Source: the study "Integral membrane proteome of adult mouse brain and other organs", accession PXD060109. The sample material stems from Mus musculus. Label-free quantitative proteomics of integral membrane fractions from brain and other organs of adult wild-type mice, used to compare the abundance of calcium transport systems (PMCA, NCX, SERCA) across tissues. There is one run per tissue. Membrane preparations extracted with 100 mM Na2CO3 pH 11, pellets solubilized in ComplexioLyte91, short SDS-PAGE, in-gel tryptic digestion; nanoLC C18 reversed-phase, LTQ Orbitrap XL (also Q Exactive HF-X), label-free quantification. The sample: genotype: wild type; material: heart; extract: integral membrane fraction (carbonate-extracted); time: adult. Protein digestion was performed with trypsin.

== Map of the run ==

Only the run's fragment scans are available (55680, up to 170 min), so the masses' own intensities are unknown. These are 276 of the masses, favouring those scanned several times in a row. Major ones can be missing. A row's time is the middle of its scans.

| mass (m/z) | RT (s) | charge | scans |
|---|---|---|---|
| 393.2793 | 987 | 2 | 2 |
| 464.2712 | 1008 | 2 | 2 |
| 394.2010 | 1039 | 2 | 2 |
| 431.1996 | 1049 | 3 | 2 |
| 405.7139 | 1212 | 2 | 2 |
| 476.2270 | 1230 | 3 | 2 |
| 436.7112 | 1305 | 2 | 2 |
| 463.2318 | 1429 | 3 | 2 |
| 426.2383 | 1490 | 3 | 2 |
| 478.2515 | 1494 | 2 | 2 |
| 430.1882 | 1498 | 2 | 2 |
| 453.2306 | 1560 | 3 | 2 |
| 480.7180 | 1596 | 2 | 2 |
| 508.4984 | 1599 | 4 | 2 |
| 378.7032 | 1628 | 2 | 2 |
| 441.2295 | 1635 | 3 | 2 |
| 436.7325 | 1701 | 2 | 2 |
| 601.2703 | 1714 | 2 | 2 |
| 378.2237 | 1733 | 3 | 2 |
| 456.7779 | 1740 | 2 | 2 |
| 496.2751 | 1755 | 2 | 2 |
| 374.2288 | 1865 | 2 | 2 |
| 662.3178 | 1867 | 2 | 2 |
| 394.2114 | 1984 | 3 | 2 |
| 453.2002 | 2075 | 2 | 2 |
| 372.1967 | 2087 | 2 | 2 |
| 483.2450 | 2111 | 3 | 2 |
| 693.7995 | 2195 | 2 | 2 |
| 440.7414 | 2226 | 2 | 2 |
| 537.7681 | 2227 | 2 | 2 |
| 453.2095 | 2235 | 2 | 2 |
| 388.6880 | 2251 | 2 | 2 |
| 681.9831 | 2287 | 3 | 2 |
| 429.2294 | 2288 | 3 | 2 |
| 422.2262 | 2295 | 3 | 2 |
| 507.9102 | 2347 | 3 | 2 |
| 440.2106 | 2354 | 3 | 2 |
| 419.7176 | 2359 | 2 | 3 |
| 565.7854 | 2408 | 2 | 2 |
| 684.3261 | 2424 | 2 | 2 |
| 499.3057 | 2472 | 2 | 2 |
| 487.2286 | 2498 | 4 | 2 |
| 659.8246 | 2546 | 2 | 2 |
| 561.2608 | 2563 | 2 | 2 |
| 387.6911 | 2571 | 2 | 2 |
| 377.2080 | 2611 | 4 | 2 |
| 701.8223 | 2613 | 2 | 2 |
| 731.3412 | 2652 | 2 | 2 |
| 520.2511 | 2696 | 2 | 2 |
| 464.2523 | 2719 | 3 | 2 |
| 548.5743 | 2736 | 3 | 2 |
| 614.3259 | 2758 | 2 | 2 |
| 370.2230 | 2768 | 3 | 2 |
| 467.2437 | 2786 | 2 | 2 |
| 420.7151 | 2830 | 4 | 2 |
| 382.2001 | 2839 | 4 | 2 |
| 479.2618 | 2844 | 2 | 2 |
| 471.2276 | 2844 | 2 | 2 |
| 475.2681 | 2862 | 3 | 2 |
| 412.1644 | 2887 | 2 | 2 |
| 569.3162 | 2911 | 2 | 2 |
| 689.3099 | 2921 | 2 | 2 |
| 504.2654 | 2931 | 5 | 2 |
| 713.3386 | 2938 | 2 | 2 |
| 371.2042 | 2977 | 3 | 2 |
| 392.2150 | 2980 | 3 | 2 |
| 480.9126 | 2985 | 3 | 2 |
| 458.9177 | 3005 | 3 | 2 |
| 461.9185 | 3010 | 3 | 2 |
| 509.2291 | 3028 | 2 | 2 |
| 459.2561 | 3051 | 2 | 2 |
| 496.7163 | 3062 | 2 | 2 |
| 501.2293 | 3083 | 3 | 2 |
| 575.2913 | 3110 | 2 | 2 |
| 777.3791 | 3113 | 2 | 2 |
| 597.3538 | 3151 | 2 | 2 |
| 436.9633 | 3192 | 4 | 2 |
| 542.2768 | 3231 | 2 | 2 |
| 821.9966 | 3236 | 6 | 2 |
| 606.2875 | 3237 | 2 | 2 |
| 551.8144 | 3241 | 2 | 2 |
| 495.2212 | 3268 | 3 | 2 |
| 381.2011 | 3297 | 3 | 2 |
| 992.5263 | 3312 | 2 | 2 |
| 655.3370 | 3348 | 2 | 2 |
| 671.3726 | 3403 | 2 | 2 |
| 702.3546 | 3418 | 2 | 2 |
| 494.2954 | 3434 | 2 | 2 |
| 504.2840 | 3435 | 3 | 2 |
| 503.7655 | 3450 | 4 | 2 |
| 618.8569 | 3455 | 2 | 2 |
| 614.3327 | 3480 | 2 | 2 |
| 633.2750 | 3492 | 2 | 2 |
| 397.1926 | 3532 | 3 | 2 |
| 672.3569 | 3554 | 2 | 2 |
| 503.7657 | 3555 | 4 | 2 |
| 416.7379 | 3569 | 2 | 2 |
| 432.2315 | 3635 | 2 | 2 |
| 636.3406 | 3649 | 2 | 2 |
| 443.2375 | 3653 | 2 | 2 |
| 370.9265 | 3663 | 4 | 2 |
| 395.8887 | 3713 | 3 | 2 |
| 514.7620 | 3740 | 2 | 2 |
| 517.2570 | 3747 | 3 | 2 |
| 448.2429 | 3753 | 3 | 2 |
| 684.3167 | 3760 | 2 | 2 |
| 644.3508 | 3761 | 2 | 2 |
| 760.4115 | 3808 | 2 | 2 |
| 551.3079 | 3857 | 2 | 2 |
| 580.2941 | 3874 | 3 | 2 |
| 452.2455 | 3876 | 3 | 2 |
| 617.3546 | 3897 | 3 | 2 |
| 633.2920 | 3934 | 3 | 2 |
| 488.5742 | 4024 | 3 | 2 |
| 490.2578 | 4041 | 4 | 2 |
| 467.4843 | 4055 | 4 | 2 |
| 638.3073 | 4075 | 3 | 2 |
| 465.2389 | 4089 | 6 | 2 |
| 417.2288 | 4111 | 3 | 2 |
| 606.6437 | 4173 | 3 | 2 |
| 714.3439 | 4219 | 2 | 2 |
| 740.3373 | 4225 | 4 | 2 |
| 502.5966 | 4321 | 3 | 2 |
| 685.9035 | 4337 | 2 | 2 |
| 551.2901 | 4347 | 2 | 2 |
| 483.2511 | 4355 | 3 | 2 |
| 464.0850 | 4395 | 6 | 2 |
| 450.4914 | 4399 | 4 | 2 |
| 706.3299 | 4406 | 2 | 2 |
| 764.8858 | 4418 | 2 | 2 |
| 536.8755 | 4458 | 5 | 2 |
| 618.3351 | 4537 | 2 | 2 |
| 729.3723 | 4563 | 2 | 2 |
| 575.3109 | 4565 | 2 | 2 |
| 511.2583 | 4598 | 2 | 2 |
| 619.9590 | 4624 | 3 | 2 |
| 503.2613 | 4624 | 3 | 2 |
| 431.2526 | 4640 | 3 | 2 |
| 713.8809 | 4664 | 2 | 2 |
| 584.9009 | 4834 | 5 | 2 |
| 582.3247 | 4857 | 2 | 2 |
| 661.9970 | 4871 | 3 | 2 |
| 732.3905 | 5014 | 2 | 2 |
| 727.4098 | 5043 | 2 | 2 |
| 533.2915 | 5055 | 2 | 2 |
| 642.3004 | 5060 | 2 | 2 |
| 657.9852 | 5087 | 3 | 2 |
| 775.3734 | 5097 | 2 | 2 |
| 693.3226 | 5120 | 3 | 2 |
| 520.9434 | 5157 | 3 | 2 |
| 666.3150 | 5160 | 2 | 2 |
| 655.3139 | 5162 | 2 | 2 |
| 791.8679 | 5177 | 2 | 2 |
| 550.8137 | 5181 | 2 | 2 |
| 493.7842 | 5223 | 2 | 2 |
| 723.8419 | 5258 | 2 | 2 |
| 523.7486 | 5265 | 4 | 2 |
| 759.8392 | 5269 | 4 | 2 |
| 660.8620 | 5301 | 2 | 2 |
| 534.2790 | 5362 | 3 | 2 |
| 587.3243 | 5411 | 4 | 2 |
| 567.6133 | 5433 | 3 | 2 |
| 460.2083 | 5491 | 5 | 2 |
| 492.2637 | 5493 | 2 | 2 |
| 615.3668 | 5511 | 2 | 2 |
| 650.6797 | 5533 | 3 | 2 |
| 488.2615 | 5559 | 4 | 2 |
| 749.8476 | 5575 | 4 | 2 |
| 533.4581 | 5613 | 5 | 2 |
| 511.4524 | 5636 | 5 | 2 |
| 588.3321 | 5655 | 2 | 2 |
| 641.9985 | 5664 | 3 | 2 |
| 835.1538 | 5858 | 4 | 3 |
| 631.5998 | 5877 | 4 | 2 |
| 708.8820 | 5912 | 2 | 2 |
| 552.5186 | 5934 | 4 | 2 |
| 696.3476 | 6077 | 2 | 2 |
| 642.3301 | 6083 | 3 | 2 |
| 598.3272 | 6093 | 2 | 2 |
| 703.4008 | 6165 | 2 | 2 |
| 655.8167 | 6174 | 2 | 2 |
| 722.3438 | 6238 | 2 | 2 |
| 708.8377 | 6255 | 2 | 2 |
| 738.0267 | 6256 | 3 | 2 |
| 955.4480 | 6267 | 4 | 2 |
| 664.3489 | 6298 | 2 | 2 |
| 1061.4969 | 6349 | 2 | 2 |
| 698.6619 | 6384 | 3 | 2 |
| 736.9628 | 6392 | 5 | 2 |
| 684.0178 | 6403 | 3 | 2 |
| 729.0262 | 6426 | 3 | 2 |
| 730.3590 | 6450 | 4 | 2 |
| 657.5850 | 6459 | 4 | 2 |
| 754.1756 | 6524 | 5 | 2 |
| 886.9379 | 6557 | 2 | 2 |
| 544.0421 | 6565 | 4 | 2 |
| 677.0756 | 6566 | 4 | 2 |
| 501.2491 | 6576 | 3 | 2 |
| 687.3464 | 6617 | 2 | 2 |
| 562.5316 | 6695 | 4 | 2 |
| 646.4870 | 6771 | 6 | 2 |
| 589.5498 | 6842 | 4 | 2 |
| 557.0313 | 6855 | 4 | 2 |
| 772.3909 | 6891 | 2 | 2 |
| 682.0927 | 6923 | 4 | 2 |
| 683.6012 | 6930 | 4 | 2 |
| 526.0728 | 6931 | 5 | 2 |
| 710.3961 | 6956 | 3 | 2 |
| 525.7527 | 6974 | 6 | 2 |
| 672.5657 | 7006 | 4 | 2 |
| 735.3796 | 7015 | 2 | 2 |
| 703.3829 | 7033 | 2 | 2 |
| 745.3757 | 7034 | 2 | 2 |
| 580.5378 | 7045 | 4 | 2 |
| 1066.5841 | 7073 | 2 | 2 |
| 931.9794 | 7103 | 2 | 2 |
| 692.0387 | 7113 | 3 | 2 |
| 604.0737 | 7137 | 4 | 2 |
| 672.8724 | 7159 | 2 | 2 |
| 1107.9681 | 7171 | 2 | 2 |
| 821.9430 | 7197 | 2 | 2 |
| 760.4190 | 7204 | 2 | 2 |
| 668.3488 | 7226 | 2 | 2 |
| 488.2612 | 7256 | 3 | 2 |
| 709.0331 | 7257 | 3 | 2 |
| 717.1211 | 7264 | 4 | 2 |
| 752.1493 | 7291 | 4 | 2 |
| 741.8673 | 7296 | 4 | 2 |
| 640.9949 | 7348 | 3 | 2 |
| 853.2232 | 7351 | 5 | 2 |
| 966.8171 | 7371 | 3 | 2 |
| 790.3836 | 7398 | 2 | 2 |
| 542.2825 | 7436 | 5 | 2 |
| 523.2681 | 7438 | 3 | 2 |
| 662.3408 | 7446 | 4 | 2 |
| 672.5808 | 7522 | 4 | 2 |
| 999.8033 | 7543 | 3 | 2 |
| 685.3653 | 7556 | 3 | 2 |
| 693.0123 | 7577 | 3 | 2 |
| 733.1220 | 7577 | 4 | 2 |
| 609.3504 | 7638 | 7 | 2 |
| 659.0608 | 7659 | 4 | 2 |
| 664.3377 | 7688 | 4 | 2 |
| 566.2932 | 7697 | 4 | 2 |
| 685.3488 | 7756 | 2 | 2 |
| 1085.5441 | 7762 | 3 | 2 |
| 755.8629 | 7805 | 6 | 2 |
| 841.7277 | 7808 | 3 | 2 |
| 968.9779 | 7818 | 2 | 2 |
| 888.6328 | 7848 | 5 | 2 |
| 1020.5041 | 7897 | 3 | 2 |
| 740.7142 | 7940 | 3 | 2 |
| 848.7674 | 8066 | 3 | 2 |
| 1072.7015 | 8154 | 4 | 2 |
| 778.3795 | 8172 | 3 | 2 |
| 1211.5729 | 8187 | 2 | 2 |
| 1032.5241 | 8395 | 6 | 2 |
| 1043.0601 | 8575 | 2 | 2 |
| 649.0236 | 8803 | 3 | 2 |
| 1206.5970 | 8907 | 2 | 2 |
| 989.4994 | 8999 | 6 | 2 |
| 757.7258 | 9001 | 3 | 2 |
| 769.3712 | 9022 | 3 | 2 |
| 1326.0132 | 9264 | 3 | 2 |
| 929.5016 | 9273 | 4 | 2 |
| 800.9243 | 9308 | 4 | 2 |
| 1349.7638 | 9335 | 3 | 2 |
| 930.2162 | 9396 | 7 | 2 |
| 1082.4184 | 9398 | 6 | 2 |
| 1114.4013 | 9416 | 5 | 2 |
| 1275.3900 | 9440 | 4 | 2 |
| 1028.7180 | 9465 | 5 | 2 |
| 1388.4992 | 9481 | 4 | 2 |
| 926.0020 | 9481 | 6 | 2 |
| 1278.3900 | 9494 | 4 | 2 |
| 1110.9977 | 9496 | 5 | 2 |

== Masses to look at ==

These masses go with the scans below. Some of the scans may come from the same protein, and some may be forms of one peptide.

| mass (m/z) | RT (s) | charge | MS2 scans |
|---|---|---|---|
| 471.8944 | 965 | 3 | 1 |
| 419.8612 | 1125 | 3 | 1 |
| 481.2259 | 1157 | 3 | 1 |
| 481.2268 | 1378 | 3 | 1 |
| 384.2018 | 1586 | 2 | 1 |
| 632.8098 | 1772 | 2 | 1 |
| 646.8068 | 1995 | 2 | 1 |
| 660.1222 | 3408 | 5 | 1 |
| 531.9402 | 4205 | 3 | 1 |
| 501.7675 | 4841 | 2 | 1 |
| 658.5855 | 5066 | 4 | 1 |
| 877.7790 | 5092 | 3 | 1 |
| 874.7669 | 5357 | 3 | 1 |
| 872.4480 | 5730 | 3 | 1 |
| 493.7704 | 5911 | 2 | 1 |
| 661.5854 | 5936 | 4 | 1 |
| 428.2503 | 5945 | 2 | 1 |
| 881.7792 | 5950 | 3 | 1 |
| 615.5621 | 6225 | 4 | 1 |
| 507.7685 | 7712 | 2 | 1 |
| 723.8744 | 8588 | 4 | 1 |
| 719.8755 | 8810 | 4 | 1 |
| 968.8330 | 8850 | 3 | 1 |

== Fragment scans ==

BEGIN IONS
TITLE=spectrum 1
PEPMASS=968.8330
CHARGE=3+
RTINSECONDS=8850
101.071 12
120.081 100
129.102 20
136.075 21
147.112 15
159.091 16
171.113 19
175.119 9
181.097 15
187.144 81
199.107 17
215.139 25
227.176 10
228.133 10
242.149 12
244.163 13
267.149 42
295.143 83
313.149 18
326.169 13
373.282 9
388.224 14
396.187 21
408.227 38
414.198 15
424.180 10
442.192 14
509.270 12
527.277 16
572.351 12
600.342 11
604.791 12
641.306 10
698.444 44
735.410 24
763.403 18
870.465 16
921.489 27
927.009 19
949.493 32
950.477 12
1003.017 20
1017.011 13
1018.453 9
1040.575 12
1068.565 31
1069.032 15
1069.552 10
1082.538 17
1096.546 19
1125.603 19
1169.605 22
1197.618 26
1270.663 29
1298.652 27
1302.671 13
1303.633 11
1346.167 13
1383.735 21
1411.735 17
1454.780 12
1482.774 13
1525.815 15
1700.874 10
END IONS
Top candidate: unknown

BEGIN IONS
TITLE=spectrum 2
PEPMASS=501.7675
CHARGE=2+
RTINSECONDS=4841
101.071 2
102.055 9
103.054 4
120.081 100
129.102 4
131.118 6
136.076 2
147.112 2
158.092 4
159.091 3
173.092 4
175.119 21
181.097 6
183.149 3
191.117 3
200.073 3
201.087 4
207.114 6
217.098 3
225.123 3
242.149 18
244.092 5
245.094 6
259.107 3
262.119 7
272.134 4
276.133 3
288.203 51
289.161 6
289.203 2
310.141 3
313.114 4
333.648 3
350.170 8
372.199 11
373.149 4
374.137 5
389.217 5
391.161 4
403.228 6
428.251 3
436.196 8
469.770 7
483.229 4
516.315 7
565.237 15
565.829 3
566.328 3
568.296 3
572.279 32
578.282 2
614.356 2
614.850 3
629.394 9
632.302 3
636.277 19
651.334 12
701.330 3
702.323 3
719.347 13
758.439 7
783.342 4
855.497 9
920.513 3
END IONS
Top candidate: M[+15.9949]PELIDIR
Estimated probability: 0.99
Protein: Long-chain-fatty-acid--CoA ligase 1 (Acsl1, P41216)
Assigned peaks:
mz,ion
102.055,immonium E
158.092,y1-NH3
175.119,y1
181.097,b2-CH4SO
217.098,a2
245.094,b2
288.203,y2
310.141,b3-CH4SO
374.137,b3
403.228,y3
428.251,y7++
469.770,prec-CH4SO++
516.315,y4
568.296,internal-PELID
629.394,y5
651.334,b6-CH4SO
758.439,y6
855.497,y7
Probable co-eluting peptide: IQFNESFAEM[+15.9949]NR (3+), giving b2 242.149, y2 289.161, b3 389.217, y3 436.196, y4 565.237, b5 632.302, y5 636.277, y6 783.342

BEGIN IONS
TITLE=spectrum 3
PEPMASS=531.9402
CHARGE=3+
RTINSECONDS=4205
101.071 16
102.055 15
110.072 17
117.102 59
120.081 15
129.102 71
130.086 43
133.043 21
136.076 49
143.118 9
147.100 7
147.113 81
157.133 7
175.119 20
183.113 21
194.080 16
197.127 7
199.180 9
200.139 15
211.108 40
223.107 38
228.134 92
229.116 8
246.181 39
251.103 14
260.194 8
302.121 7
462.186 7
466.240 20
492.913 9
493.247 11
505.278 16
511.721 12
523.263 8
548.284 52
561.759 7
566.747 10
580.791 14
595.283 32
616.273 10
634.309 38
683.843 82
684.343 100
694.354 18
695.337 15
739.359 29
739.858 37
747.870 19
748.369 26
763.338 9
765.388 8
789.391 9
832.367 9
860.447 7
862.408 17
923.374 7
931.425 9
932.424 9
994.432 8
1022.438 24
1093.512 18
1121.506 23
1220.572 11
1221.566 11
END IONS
Top candidate: VQVGDGRDYVC[+57.0215]VVK
Estimated probability: 0.99
Protein: Basal cell adhesion molecule (Bcam, Q9R069)
Assigned peaks:
mz,ion
101.071,immonium Q
129.102,y1-H2O
130.086,y1-NH3
133.043,immonium C(cam)
136.076,immonium Y
147.113,y1
200.139,a2
211.108,b2-NH3
228.134,b2
246.181,y2
505.278,y4
548.284,y9++
616.273,b11-H2O++
634.309,y11++
683.843,y12++
684.343,y12++ isotope
739.359,y13-NH3++
739.858,y13-NH3++ isotope
747.870,y13++
748.369,y13++ isotope

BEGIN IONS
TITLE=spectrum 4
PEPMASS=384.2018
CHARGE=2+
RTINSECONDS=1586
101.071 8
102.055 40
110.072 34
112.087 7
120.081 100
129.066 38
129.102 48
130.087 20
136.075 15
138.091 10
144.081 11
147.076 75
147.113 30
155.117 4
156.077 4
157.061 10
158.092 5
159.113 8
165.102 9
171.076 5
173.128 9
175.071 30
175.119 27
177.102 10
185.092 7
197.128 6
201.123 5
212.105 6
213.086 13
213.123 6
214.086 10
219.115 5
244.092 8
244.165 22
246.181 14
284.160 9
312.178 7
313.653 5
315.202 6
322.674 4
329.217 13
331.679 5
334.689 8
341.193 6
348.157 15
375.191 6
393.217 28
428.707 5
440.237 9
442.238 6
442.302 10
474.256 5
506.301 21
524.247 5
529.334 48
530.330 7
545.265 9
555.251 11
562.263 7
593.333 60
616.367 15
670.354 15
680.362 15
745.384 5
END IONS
Top candidate: SSSLM[+15.9949]VK
Estimated probability: 0.99
Protein: Basal cell adhesion molecule (Bcam, Q9R069)
Assigned peaks:
mz,ion
129.102,y1-H2O
130.087,y1-NH3
147.076,a2
147.113,y1
157.061,b2-H2O
175.071,b2
244.092,b3-H2O
246.181,y2
329.217,y3-CH4SO
331.679,y6-H2O++
348.157,internal-SLM[+15.9949]
375.191,b4
393.217,y3
442.302,y4-CH4SO
506.301,y4
529.334,y5-CH4SO
593.333,y5
616.367,y6-CH4SO
680.362,y6

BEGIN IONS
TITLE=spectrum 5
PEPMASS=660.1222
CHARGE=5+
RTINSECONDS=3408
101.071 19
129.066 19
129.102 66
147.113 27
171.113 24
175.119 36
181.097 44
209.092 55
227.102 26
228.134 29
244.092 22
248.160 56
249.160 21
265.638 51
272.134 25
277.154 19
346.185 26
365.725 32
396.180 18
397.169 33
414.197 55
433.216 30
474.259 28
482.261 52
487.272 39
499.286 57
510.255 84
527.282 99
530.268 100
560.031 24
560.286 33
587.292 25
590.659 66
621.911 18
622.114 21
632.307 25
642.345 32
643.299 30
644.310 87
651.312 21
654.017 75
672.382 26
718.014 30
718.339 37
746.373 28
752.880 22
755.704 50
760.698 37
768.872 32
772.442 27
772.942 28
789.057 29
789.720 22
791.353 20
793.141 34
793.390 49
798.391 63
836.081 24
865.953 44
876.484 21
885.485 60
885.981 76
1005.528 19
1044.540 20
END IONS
Top candidate: GAPPAREPELSHSGSERPEHTGLLM[+15.9949]GGPSGGGR
Estimated probability: 0.90
Protein: Basal cell adhesion molecule (Bcam, Q9R069)
Assigned peaks:
mz,ion
101.071,a2
129.066,b2
175.119,y1
265.638,y6++
272.134,y3-NH3
346.185,y4
396.180,y9++
433.216,y5
530.268,y6
587.292,y7
644.310,y8
651.312,internal-PELSHS
760.698,b22+++
791.353,y9
798.391,b23+++
836.081,b24+++

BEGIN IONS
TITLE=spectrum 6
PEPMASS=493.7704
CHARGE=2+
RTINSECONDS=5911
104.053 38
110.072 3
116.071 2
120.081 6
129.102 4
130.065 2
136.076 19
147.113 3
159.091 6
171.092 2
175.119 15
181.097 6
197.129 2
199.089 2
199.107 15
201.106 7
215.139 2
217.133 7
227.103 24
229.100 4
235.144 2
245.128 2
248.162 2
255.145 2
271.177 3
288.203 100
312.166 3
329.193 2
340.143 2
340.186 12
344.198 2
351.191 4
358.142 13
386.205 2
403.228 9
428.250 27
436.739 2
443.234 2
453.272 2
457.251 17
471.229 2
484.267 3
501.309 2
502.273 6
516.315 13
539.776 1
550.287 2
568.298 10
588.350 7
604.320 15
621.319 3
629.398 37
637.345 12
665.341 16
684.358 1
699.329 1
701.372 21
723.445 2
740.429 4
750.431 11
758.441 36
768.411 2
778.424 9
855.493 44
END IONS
Compared with scan 2, the neutral mass is about 15.99 Da lighter. Recurring here: scan 2's y1, y2, y3, y4, y5, y6, y7 and y7++. Moved by the same mass: scan 2's b2 to 229.100, b3 to 358.142.
Top candidate: MPELIDIR
Estimated probability: 0.99
Protein: Long-chain-fatty-acid--CoA ligase 1 (Acsl1, P41216)
Assigned peaks:
mz,ion
104.053,immonium M
175.119,y1
199.107,internal-PE-CO
201.106,a2
227.103,internal-PE
229.100,b2
271.177,y2-NH3
288.203,y2
340.186,internal-PEL
358.142,b3
386.205,y3-NH3
403.228,y3
428.250,y7++
443.234,a4
453.272,internal-PELI
471.229,b4
516.315,y4
568.298,internal-PELID
629.398,y5
740.429,y6-H2O
758.441,y6
855.493,y7

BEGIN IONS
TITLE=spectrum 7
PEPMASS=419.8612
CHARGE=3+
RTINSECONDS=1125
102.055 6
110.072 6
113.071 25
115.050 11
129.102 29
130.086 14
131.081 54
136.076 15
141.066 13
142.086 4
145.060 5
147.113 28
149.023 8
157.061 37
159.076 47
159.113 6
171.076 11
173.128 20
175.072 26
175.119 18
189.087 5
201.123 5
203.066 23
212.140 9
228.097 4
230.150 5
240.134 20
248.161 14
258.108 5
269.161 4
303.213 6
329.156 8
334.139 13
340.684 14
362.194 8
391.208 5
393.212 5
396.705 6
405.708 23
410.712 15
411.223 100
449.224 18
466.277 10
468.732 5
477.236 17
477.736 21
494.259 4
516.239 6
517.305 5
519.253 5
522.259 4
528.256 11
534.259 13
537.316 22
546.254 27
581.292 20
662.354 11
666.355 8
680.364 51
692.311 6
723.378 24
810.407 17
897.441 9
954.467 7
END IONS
Top candidate: SDTGSSGEAYKR
Estimated probability: 0.99
Protein: Presenilin-associated rhomboid-like protein, mitochondrial (Parl, Q5XJY4)
Assigned peaks:
mz,ion
102.055,immonium E
136.076,immonium Y
175.072,a2
175.119,y1
203.066,b2
258.108,internal-GEA
269.161,y4++
303.213,y2
362.194,y6++
396.705,y7-H2O++
405.708,y7++
449.224,y8++
466.277,y3
468.732,y9-H2O++
477.736,y9++
519.253,y10-H2O++
528.256,y10++
537.316,y4
666.355,y5
723.378,y6
810.407,y7
897.441,y8
954.467,y9

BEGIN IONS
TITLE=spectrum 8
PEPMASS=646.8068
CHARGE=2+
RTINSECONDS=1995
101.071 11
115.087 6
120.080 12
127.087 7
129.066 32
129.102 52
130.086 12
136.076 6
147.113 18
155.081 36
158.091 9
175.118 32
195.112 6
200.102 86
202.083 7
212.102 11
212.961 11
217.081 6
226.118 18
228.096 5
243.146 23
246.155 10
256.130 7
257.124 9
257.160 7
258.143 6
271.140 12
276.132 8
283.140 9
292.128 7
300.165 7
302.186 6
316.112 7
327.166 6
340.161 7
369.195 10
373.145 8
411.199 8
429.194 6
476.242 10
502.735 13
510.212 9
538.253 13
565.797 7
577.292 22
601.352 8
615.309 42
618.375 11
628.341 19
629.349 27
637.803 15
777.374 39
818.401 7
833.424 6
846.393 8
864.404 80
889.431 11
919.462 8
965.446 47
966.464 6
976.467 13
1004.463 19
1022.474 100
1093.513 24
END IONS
Top candidate: AGAAGTSEATSS[+27.9949]VR
Estimated probability: 0.45
Not ruled out: AGAAGTSEATS[+27.9949]SVR [0.45]; something unlisted [0.10]
The fragments leave the site open.
Protein: Basal cell adhesion molecule (Bcam, Q9R069)
Assigned peaks for the leading candidate:
mz,ion
101.071,a2
129.066,b2
158.091,y1-NH3
175.118,y1
200.102,b3
217.081,internal-SE
243.146,a4
257.124,internal-GAAG
257.160,y2-NH3
271.140,b4
411.199,b6-H2O
476.242,y4
502.735,y10-H2O++
538.253,y11-H2O++
577.292,y5
637.803,prec-H2O++
777.374,y7
846.393,y8-H2O
864.404,y8
965.446,y9
1004.463,y10-H2O
1022.474,y10
1093.513,y11

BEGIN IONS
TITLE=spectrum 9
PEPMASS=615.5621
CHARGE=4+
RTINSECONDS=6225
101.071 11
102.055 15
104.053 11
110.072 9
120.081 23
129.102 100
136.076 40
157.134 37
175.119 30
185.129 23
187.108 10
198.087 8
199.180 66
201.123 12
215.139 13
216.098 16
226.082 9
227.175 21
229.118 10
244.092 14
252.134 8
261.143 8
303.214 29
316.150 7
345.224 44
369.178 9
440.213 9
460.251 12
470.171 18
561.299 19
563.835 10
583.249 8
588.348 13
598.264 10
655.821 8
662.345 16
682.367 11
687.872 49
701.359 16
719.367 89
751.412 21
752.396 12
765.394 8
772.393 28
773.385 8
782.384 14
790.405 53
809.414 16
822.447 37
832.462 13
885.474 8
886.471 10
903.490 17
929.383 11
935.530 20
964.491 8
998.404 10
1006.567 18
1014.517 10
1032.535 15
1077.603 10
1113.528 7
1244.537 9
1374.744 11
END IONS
Top candidate: ALKPPC[+57.0215]DLSMQSVEIAGTTDGIR
Estimated probability: 0.99
Protein: Long-chain-fatty-acid--CoA ligase 1 (Acsl1, P41216)
Assigned peaks:
mz,ion
101.071,immonium Q
102.055,immonium E
104.053,immonium M
157.134,a2
175.119,y1
185.129,b2
316.150,internal-DLS
345.224,y3
460.251,y4
470.171,internal-PPC[+57.0215]D
561.299,y5
655.821,b12-H2O++
662.345,y6
701.359,y7-H2O
719.367,y7
772.393,y8-H2O
773.385,y8-NH3
782.384,b7
790.405,y8
885.474,y9-H2O
886.471,y9-NH3
903.490,y9
964.491,b9-H2O
1014.517,y10-H2O
1032.535,y10

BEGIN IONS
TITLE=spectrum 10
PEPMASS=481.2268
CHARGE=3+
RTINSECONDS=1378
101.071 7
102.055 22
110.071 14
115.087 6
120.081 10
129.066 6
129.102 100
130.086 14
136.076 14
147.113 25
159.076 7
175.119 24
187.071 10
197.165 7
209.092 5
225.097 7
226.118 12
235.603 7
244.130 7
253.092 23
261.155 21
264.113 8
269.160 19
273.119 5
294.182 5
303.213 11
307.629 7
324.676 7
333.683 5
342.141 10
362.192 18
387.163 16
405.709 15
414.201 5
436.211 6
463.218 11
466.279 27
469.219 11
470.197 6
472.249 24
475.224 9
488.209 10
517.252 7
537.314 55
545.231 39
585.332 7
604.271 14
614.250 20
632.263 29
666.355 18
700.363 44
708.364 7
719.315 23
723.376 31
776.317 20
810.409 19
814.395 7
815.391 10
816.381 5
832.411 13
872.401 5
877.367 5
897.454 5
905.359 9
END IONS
Relative to scan 7, the neutral mass is about 184.10 Da heavier. Recurring here: scan 7's y3, y4, y4++, y5, y6, y6++, y7 and y7++. Moved by the same mass: scan 7's b2 to 387.163 (b3 here).
Top candidate: [+27.9949]-RSDTGSSGEAYKR
Estimated probability: 0.65
Not ruled out: RS[+27.9949]DTGSSGEAYKR [0.20]; something unlisted [0.15]
The fragments leave the site open.
Protein: Presenilin-associated rhomboid-like protein, mitochondrial (Parl, Q5XJY4)
Assigned peaks for the leading candidate:
mz,ion
102.055,immonium E
136.076,immonium Y
159.076,internal-TG
175.119,y1
187.071,internal-GE
235.603,b4-H2O++
264.113,b5-H2O++
269.160,y4++
273.119,b5++
303.213,y2
307.629,b6-H2O++
324.676,y5-H2O++
333.683,y5++
362.192,y6++
387.163,b3
405.709,y7++
466.279,y3
469.219,y9-NH3++
470.197,b4-H2O
475.224,prec-H2O+++
488.209,b4
537.314,y4
545.231,b5
604.271,a6
614.250,b6-H2O
632.263,b6
666.355,y5
723.376,y6
776.317,b8
810.409,y7
877.367,a9
905.359,b9

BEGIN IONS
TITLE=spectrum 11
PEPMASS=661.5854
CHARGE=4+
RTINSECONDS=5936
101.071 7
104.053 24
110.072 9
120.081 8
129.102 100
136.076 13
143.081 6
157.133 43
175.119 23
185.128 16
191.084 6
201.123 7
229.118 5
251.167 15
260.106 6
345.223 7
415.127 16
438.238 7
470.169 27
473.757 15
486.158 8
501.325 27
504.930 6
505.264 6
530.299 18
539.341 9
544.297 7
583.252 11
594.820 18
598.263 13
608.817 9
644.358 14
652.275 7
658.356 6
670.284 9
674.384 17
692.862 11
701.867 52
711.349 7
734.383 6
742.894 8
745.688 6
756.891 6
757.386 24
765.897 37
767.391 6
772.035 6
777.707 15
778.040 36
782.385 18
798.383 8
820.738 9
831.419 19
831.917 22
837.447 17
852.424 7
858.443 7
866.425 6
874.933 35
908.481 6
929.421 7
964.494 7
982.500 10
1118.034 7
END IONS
Compared with scan 9, this peptide measures about 184.09 Da heavier. Shared peaks include that scan's b2, b7 and y1.
Top candidate: ALKPPC[+57.0215]DLSMQS[+27.9949]VEIAGTTDGIRR
Estimated probability: 0.85
Not ruled out: something unlisted [0.15]
Protein: Long-chain-fatty-acid--CoA ligase 1 (Acsl1, P41216)
Assigned peaks:
mz,ion
101.071,immonium Q
104.053,immonium M
157.133,a2
175.119,y1
185.128,b2
201.123,internal-LS
229.118,internal-DL
251.167,y4++
260.106,internal-MQ
438.238,y8++
470.169,internal-PPC[+57.0215]D
473.757,y9++
501.325,y4
530.299,y10++
583.252,internal-PPC[+57.0215]DL
594.820,y11++
644.358,y12++
670.284,internal-PPC[+57.0215]DLS
692.862,y13-H2O++
701.867,y13++
756.891,y14-H2O++
757.386,y14-NH3++
765.897,y14++
777.707,y21+++
778.040,y21+++ isotope
782.385,b7
831.419,y15++
831.917,y15++ isotope
858.443,y8-NH3
866.425,y16-NH3++
874.933,y16++
964.494,b9-H2O
982.500,b9

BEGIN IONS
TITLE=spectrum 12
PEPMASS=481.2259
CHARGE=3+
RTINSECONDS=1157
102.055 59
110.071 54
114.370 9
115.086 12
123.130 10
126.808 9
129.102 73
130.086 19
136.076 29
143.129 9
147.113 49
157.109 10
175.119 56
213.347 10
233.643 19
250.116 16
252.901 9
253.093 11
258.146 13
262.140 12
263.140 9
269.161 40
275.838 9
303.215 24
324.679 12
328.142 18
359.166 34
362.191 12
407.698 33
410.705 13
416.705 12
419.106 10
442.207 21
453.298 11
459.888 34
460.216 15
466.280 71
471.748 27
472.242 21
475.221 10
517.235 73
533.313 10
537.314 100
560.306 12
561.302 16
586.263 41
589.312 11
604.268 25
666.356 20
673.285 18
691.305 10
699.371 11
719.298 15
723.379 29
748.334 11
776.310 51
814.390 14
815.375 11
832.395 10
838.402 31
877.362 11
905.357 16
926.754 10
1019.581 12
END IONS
Relative to scan 7, this peptide measures about 184.09 Da heavier. The peaks in common include scan 7's y1, y2, y3, y4, y4++, y5, y6 and y6++.
Top candidate: RSDTGSS[+27.9949]GEAYKR
Estimated probability: 0.90
Protein: Presenilin-associated rhomboid-like protein, mitochondrial (Parl, Q5XJY4)
Assigned peaks:
mz,ion
102.055,immonium E
136.076,immonium Y
157.109,y1-H2O
175.119,y1
233.643,y3++
250.116,b5-H2O++
269.161,y4++
303.215,y2
324.679,y5-H2O++
359.166,b3
362.191,y6++
410.705,y7-H2O++
442.207,b4-H2O
460.216,b4
466.280,y3
475.221,prec-H2O+++
517.235,b5
537.314,y4
586.263,b6-H2O
604.268,b6
666.356,y5
719.298,b7
723.379,y6
776.310,b8
838.402,y7
877.362,a9
905.357,b9

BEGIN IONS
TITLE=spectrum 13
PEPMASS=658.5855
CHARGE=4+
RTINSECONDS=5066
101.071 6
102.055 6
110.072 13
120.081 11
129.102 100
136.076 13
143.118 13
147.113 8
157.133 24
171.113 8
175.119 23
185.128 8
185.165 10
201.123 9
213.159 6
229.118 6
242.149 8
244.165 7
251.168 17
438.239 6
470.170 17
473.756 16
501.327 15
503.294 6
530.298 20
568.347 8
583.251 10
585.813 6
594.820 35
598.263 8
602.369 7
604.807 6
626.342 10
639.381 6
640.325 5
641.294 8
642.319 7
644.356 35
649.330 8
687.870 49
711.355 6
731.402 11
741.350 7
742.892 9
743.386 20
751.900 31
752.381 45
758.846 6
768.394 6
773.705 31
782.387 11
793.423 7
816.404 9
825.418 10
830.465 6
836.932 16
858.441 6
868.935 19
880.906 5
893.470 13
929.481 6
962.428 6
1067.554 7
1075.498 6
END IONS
Relative to scan 11, this peptide measures about 12.00 Da lighter. The peaks in common include that scan's y1, y4, y4++, y8++, y9++, y10++, y11++ and y12++. Shifted by that mass, divided by the ion's charge: scan 11's y15++ to 825.418, y16++ to 868.935, y21+++ to 773.705.
Top candidate: ALKPPC[+57.0215]DLSM[+15.9949]QSVEIAGTTDGIRR
Estimated probability: 0.99
Protein: Long-chain-fatty-acid--CoA ligase 1 (Acsl1, P41216)
Assigned peaks:
mz,ion
101.071,immonium Q
102.055,immonium E
143.118,internal-GI-CO
157.133,a2
171.113,internal-GI
175.119,y1
185.128,b2
201.123,internal-LS
229.118,internal-DL
242.149,internal-IAG
251.168,y4++
438.239,y8++
470.170,internal-PPC[+57.0215]D
473.756,y9++
501.327,y4
530.298,y10++
583.251,internal-PPC[+57.0215]DL
585.813,y11-H2O++
594.820,y11++
644.356,y12++
687.870,y13++
741.350,y20+++
742.892,y14-H2O++
743.386,y14-NH3++
751.900,y14++
773.705,y21+++
782.387,b7
793.423,y15-CH4SO++
816.404,y22+++
825.418,y15++
836.932,y16-CH4SO++
858.441,y8-NH3
868.935,y16++
929.481,y9-NH3

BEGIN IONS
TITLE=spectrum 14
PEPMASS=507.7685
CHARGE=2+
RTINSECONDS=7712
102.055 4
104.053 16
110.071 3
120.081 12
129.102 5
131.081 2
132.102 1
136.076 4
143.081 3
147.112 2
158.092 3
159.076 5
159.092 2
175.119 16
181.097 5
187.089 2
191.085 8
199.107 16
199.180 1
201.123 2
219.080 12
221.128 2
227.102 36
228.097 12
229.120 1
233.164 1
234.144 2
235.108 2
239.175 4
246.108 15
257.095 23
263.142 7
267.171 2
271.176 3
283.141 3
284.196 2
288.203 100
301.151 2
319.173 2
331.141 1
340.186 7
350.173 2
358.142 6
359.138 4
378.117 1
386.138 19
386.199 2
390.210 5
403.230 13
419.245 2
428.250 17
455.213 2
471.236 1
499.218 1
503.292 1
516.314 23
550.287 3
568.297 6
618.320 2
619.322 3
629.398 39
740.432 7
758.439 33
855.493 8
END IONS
Compared with scan 6, this peptide measures about 28.00 Da heavier. Shared peaks include that scan's y1, y2, y3, y4, y5, y6, y7 and y7++. Moved by the same mass: scan 6's b2 to 257.095, b3 to 386.138, b4 to 499.218.
Top candidate: [+27.9949]-MPELIDIR
Estimated probability: 0.90
Protein: Long-chain-fatty-acid--CoA ligase 1 (Acsl1, P41216)
Assigned peaks:
mz,ion
102.055,immonium E
104.053,immonium M
158.092,y1-NH3
175.119,y1
199.107,internal-PE-CO
201.123,internal-ID-CO
227.102,internal-PE
229.120,internal-ID
257.095,b2
271.176,y2-NH3
288.203,y2
340.186,internal-PEL
358.142,a3
386.138,b3
386.199,y3-NH3
403.230,y3
419.245,y7-H2O++
428.250,y7++
499.218,b4
516.314,y4
568.297,internal-PELID
629.398,y5
740.432,y6-H2O
758.439,y6
855.493,y7

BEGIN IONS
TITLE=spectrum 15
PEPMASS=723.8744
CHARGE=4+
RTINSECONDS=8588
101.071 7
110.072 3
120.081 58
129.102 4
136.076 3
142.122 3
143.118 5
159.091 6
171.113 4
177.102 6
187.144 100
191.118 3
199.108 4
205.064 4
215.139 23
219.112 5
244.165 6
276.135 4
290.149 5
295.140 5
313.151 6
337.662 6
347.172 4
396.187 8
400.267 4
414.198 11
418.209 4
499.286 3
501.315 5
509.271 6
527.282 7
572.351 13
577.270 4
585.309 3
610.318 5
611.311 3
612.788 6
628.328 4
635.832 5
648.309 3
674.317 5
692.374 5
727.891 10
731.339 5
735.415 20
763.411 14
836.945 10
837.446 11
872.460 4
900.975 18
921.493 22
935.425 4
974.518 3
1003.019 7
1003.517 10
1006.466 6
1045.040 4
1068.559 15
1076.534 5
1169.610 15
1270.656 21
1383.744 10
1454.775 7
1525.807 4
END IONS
Top candidate: TLPTNTLM[+15.9949]GFGAFAALTTFWYATRPK
Estimated probability: 0.99
Protein: Long-chain-fatty-acid--CoA ligase 1 (Acsl1, P41216)
Assigned peaks:
mz,ion
120.081,immonium F
129.102,y1-H2O
136.076,immonium Y
159.091,immonium W
171.113,internal-PT-CO
187.144,a2
191.118,internal-AF-CO
199.108,internal-PT
205.064,internal-M[+15.9949]G
215.139,b2
219.112,internal-AF
244.165,y2
276.135,internal-FGA
290.149,internal-AFA
295.140,internal-PTN-H2O
313.151,internal-PTN
347.172,internal-GAFA
400.267,y3
414.198,internal-PTNT
499.286,a5
501.315,y4
509.271,y13+++
527.282,b5
572.351,y5
585.309,y9++
610.318,b6-H2O
628.328,b6
635.832,y10++
674.317,internal-PTNTLM[+15.9949]
692.374,y11++
727.891,y12++
735.415,y6
763.411,y13++
836.945,y14++
837.446,y14++ isotope
872.460,y15++
900.975,y16++
921.493,y7
1003.019,y18++
1003.517,y18++ isotope
1068.559,y8
1076.534,y19++
1169.610,y9
1270.656,y10
1383.744,y11
1454.775,y12
1525.807,y13

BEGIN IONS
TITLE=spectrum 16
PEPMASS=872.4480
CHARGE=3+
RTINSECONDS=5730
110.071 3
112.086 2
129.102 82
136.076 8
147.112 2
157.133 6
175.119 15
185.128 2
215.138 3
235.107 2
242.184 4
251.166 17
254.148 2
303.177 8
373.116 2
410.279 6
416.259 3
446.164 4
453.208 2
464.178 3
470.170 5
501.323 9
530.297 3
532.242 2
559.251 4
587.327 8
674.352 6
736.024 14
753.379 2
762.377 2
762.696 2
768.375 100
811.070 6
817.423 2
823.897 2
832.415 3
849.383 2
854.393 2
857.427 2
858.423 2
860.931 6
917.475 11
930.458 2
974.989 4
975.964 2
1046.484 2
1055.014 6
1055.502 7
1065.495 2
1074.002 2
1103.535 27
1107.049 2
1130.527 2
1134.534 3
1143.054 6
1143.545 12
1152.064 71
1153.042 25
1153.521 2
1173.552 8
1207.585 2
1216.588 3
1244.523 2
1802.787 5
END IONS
Compared with scan 13, this peptide measures about 15.99 Da lighter. Shared peaks include scan 13's b2, y1, y4, y4++ and y10++. Shifted by that mass, divided by the ion's charge: that scan's y15++ to 817.423, y16++ to 860.931, y21+++ to 768.375, y22+++ to 811.070.
Top candidate: ALKPPC[+57.0215]DLSMQSVEIAGTTDGIRR
Estimated probability: 0.99
Protein: Long-chain-fatty-acid--CoA ligase 1 (Acsl1, P41216)
Assigned peaks:
mz,ion
112.086,immonium R-NH3
157.133,a2
175.119,y1
185.128,b2
251.166,y4++
373.116,internal-PC[+57.0215]D
410.279,b4
470.170,internal-PPC[+57.0215]D
501.323,y4
530.297,y10++
768.375,y21+++
811.070,y22+++
817.423,y15++
860.931,y16++
917.475,y17++
974.989,y18++
1046.484,y19-NH3++
1055.014,y19++
1103.535,y20++
1134.534,b22-NH3++
1143.054,b22++
1143.545,y21-NH3++
1152.064,y21++
1207.585,y22-NH3++

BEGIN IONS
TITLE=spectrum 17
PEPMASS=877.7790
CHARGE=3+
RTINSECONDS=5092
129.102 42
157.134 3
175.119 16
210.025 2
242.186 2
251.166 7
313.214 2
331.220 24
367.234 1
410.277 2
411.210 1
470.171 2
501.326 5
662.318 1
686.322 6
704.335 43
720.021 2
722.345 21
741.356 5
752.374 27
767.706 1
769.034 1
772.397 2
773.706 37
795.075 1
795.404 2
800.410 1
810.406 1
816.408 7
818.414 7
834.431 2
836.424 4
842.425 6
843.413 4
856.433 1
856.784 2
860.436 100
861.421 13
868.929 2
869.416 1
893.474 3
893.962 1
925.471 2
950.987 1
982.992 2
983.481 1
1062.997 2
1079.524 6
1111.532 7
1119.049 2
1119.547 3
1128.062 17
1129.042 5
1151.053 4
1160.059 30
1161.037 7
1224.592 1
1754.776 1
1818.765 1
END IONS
Same neutral mass as scan 13, at another charge and at about the same time. Shared peaks include scan 13's y1, y4, y4++, y16++ and y21+++.
Top candidate: ALKPPC[+57.0215]DLSM[+15.9949]QSVEIAGTTDGIRR
Estimated probability: 0.90
Protein: Long-chain-fatty-acid--CoA ligase 1 (Acsl1, P41216)
Assigned peaks:
mz,ion
157.134,a2
175.119,y1
242.186,internal-LK
251.166,y4++
331.220,y2
410.277,b4
470.171,internal-PPC[+57.0215]D
501.326,y4
722.345,b13++
773.706,y21+++
816.408,y15-H2O++
843.413,b15++
868.929,y16++
893.474,y17-CH4SO++
925.471,y17++
950.987,y18-CH4SO++
982.992,y18++
1062.997,y19++
1079.524,y20-CH4SO++
1111.532,y20++
1128.062,y21-CH4SO++
1151.053,b22++
1160.059,y21++

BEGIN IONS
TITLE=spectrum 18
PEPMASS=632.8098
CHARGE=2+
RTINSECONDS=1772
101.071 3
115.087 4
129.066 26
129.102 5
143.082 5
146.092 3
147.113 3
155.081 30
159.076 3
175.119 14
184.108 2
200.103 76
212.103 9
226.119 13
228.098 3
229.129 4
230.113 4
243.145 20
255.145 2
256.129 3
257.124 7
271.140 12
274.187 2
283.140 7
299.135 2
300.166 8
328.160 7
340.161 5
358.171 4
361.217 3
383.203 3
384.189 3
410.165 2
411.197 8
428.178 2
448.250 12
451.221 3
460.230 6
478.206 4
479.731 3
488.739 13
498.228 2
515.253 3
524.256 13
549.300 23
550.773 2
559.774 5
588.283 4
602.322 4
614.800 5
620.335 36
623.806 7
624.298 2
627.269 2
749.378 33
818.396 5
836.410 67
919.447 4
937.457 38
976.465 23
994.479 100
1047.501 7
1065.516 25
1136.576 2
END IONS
Top candidate: AGAAGTSEATSSVR
Estimated probability: 0.99
Protein: Basal cell adhesion molecule (Bcam, Q9R069)
Assigned peaks:
mz,ion
101.071,a2
115.087,internal-AA-CO
129.066,b2
143.082,internal-AA
159.076,internal-GT
175.119,y1
200.103,b3
212.103,internal-AGT-H2O
230.113,internal-AGT
243.145,a4
257.124,internal-GAAG
271.140,b4
274.187,y2
300.166,a5
328.160,b5
361.217,y3
411.197,b6-H2O
448.250,y4
460.230,y9-H2O++
488.739,y10-H2O++
498.228,b7-H2O
524.256,y11-H2O++
549.300,y5
559.774,y12-H2O++
588.283,y13-H2O++
602.322,y6-H2O
620.335,y6
623.806,prec-H2O++
624.298,prec-NH3++
627.269,b8-H2O
749.378,y7
818.396,y8-H2O
836.410,y8
919.447,y9-H2O
937.457,y9
976.465,y10-H2O
994.479,y10
1047.501,y11-H2O
1065.516,y11

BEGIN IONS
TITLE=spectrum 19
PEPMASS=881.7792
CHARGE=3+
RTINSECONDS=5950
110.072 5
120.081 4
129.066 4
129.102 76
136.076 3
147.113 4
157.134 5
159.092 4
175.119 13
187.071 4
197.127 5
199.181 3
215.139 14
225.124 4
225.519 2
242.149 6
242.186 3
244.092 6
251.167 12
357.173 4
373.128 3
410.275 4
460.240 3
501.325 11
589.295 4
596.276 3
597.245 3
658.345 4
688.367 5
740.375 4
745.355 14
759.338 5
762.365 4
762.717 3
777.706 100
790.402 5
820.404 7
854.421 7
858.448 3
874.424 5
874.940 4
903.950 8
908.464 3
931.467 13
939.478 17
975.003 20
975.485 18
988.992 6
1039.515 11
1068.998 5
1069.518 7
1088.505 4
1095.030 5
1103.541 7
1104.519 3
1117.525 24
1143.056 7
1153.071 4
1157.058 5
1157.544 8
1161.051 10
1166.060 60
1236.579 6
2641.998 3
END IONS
Top candidate: ALKPPC[+57.0215]DLSMQS[+27.9949]VEIAGTTDGIRR
Estimated probability: 0.15
Not ruled out: ALKPPC[+57.0215]DLS[+27.9949]MQSVEIAGTTDGIRR [0.15]; something unlisted [0.70]
The fragments leave the site open.
Protein: Long-chain-fatty-acid--CoA ligase 1 (Acsl1, P41216), if the peptide is right
Assigned peaks for the leading candidate:
mz,ion
157.134,a2
175.119,y1
197.127,b4-NH3++
242.149,internal-IAG
251.167,y4++
410.275,b4
501.325,y4
777.706,y21+++
820.404,y22+++
858.448,y8-NH3
874.940,y16++
931.467,y17++
988.992,y18++
1068.998,y19++
1117.525,y20++
1157.058,b22++
1157.544,y21-NH3++
1166.060,y21++

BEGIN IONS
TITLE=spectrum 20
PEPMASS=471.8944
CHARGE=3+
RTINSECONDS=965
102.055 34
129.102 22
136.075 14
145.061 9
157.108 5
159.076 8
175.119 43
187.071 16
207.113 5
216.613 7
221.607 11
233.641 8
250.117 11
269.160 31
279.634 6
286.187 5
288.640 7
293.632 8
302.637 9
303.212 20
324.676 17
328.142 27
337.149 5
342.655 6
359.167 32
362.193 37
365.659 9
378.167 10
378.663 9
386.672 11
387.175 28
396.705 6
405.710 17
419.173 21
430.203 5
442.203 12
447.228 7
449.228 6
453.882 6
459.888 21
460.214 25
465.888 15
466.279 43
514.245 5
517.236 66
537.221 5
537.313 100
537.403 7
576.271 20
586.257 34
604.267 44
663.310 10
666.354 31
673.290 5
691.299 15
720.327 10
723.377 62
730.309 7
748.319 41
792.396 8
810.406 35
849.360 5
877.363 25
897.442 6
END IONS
Against scan 12, the neutral mass is about 27.99 Da lighter. Shared peaks include scan 12's y2, y3, y3++, y4, y4++, y5, y6 and y6++. Shifted by that mass: that scan's b7 to 691.299, b8 to 748.319, b9 to 877.363, y7 to 810.406.
Top candidate: RSDTGSSGEAYKR
Estimated probability: 0.99
Protein: Presenilin-associated rhomboid-like protein, mitochondrial (Parl, Q5XJY4)
Assigned peaks:
mz,ion
102.055,immonium E
136.075,immonium Y
145.061,internal-GS
157.108,y1-H2O
159.076,internal-TG
175.119,y1
187.071,internal-GE
221.607,b4-H2O++
233.641,y3++
250.117,b5-H2O++
269.160,y4++
286.187,y2-NH3
293.632,b6-H2O++
302.637,b6++
303.212,y2
324.676,y5-H2O++
337.149,b7-H2O++
359.167,b3
362.193,y6++
365.659,b8-H2O++
396.705,y7-H2O++
405.710,y7++
442.203,b4-H2O
449.228,y8++
460.214,b4
465.888,prec-H2O+++
466.279,y3
517.236,b5
537.313,y4
576.271,a6
586.257,b6-H2O
604.267,b6
666.354,y5
673.290,b7-H2O
691.299,b7
720.327,a8
723.377,y6
730.309,b8-H2O
748.319,b8
792.396,y7-H2O
810.406,y7
877.363,b9
897.442,y8

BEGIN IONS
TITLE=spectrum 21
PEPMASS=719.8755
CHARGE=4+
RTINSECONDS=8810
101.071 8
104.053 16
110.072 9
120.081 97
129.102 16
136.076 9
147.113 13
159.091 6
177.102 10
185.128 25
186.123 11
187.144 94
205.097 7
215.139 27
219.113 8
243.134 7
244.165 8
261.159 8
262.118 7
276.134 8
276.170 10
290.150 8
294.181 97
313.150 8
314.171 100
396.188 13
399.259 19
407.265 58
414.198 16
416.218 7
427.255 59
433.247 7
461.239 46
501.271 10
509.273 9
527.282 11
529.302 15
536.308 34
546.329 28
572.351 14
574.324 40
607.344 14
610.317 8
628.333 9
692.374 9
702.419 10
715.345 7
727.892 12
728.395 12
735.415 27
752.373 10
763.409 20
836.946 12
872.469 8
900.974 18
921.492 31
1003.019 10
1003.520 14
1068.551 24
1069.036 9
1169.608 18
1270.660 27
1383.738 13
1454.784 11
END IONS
Relative to scan 15, the neutral mass is about 16.00 Da lighter. Shared peaks include that scan's y11++, y12, y12++, y13++, y13+++, y14++, y16++ and y18++.
Top candidate: TLPTNTLMGFGAFAALTTFWYATRPK
Estimated probability: 0.99
Protein: Long-chain-fatty-acid--CoA ligase 1 (Acsl1, P41216)
Assigned peaks:
mz,ion
104.053,immonium M
120.081,immonium F
129.102,y1-H2O
136.076,immonium Y
147.113,y1
159.091,immonium W
177.102,internal-GF-CO
185.128,internal-AL
187.144,a2
205.097,internal-GF
215.139,b2
219.113,internal-AF
244.165,y2
262.118,internal-GFG
276.134,internal-FGA
290.150,internal-AFA
294.181,b3-H2O
313.150,internal-PTN
414.198,internal-PTNT
509.273,y13+++
527.282,b5
572.351,y5
610.317,b6-H2O
628.333,b6
692.374,y11++
727.892,y12++
728.395,y12++ isotope
735.415,y6
763.409,y13++
836.946,y14++
900.974,y16++
921.492,y7
1003.019,y18++
1003.520,y18++ isotope
1068.551,y8
1169.608,y9
1270.660,y10
1383.738,y11
1454.784,y12

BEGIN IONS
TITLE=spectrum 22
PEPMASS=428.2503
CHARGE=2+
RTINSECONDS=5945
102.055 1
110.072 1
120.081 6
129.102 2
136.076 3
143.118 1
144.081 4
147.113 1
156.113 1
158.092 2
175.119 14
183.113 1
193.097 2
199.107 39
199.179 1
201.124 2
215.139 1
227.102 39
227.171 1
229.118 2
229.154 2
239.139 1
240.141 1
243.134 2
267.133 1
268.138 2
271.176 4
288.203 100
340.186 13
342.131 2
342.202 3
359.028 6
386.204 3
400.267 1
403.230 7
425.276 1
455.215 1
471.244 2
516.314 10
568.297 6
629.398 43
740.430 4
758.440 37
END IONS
Compared with scan 6, this peptide measures about 131.04 Da lighter. Recurring here: that scan's y1, y2, y3, y4, y5 and y6. Shifted by that mass: scan 6's b3 to 227.102 (b2 here), b4 to 340.186 (b3 here).
Top candidate: PELIDIR
Estimated probability: 0.99
Protein: Long-chain-fatty-acid--CoA ligase 1 (Acsl1, P41216) (or a close relative)
Assigned peaks:
mz,ion
102.055,immonium E
158.092,y1-NH3
175.119,y1
199.107,a2
201.124,internal-ID-CO
215.139,internal-EL-CO
227.102,b2
229.118,internal-ID
243.134,internal-EL
271.176,y2-NH3
288.203,y2
340.186,b3
342.202,internal-LID
386.204,y3-NH3
403.230,y3
471.244,internal-ELID
516.314,y4
568.297,b5
629.398,y5
740.430,y6-H2O
758.440,y6

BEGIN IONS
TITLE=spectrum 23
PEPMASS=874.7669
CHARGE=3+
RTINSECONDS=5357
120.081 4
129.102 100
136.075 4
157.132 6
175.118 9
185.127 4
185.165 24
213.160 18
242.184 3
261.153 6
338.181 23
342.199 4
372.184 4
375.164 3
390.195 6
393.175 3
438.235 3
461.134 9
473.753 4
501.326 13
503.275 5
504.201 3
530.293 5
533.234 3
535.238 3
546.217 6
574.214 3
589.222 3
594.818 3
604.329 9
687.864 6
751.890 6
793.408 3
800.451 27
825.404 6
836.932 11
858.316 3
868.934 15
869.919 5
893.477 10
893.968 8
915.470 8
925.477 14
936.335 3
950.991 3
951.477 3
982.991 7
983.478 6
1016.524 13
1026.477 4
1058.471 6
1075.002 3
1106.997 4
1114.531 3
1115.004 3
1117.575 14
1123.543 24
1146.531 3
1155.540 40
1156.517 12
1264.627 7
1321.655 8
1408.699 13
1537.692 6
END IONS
Against scan 13, the neutral mass is about 9.03 Da lighter. The peaks in common include scan 13's y8++, y9++, y10++, y11++, y13++, y14++, y15++ and y16++.
Top candidate: ALKPPC[+47.9847]DLSM[+15.9949]QSVEIAGTTDGIRR
Estimated probability: 0.90
Protein: Long-chain-fatty-acid--CoA ligase 1 (Acsl1, P41216)
Assigned peaks:
mz,ion
157.132,a2
175.118,y1
185.127,b2
342.199,internal-VEI
438.235,y8++
461.134,internal-PPC[+47.9847]D
473.753,y9++
501.326,y4
530.293,y10++
574.214,internal-PPC[+47.9847]DL
594.818,y11++
687.864,y13++
751.890,y14++
793.408,y15-CH4SO++
800.451,y7-H2O
825.404,y15++
836.932,y16-CH4SO++
868.934,y16++
925.477,y17++
982.991,y18++
1026.477,y19-CH4SO++
1058.471,y19++
1075.002,y20-CH4SO++
1106.997,y20++
1146.531,b22++
1155.540,y21++

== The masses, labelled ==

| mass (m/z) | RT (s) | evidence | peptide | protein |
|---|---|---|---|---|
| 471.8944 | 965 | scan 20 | RSDTGSSGEAYKR | Parl |
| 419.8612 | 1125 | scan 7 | SDTGSSGEAYKR | Parl |
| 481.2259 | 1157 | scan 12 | RSDTGSS[+27.9949]GEAYKR | Parl |
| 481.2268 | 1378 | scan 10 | [+27.9949]-RSDTGSSGEAYKR (site uncertain) | Parl |
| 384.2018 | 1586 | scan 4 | SSSLM[+15.9949]VK | Bcam |
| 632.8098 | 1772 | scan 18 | AGAAGTSEATSSVR | Bcam |
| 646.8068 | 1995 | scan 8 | AGAAGTSEATSS[+27.9949]VR (site uncertain) | Bcam |
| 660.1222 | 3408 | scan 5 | GAPPAREPELSHSGSERPEHTGLLM[+15.9949]GGPSGGGR | Bcam |
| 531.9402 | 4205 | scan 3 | VQVGDGRDYVC[+57.0215]VVK | Bcam |
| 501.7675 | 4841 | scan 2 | M[+15.9949]PELIDIR | Acsl1 |
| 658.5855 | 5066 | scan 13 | ALKPPC[+57.0215]DLSM[+15.9949]QSVEIAGTTDGIRR | Acsl1 |
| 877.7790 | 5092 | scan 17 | ALKPPC[+57.0215]DLSM[+15.9949]QSVEIAGTTDGIRR | Acsl1 |
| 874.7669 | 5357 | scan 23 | ALKPPC[+47.9847]DLSM[+15.9949]QSVEIAGTTDGIRR | Acsl1 |
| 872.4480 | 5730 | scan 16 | ALKPPC[+57.0215]DLSMQSVEIAGTTDGIRR | Acsl1 |
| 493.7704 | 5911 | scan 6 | MPELIDIR | Acsl1 |
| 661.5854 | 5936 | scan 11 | ALKPPC[+57.0215]DLSMQS[+27.9949]VEIAGTTDGIRR | Acsl1 |
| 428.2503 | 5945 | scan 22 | PELIDIR | Acsl1 (or a close relative) |
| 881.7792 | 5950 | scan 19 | ALKPPC[+57.0215]DLSMQS[+27.9949]VEIAGTTDGIRR (only a guess) | Acsl1, if the peptide is right |
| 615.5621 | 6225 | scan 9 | ALKPPC[+57.0215]DLSMQSVEIAGTTDGIR | Acsl1 |
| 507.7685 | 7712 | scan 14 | [+27.9949]-MPELIDIR | Acsl1 |
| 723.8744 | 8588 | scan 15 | TLPTNTLM[+15.9949]GFGAFAALTTFWYATRPK | Acsl1 |
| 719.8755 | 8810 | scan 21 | TLPTNTLMGFGAFAALTTFWYATRPK | Acsl1 |
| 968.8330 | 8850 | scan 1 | not assigned | - |

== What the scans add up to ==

- Scans 2, 6, 9, 11, 13, 14, 15, 16, 17, 21, 22 and 23: 5 peptides of Long-chain-fatty-acid--CoA ligase 1 (Acsl1, P41216). These scans cover residues 12-19 and 24-73 of its 699 residues. 1 of the peptides could also come from a close relative. Scan 19 may belong here too.
- Scans 3, 4, 5, 8 and 18: 4 peptides of Basal cell adhesion molecule (Bcam, Q9R069). These scans cover residues 108-135, 498-504 and 580-612 of its 622 residues.
- Scans 7, 10, 12 and 20: 2 peptides of Presenilin-associated rhomboid-like protein, mitochondrial (Parl, Q5XJY4). These scans cover residues 62-74 of its 377 residues.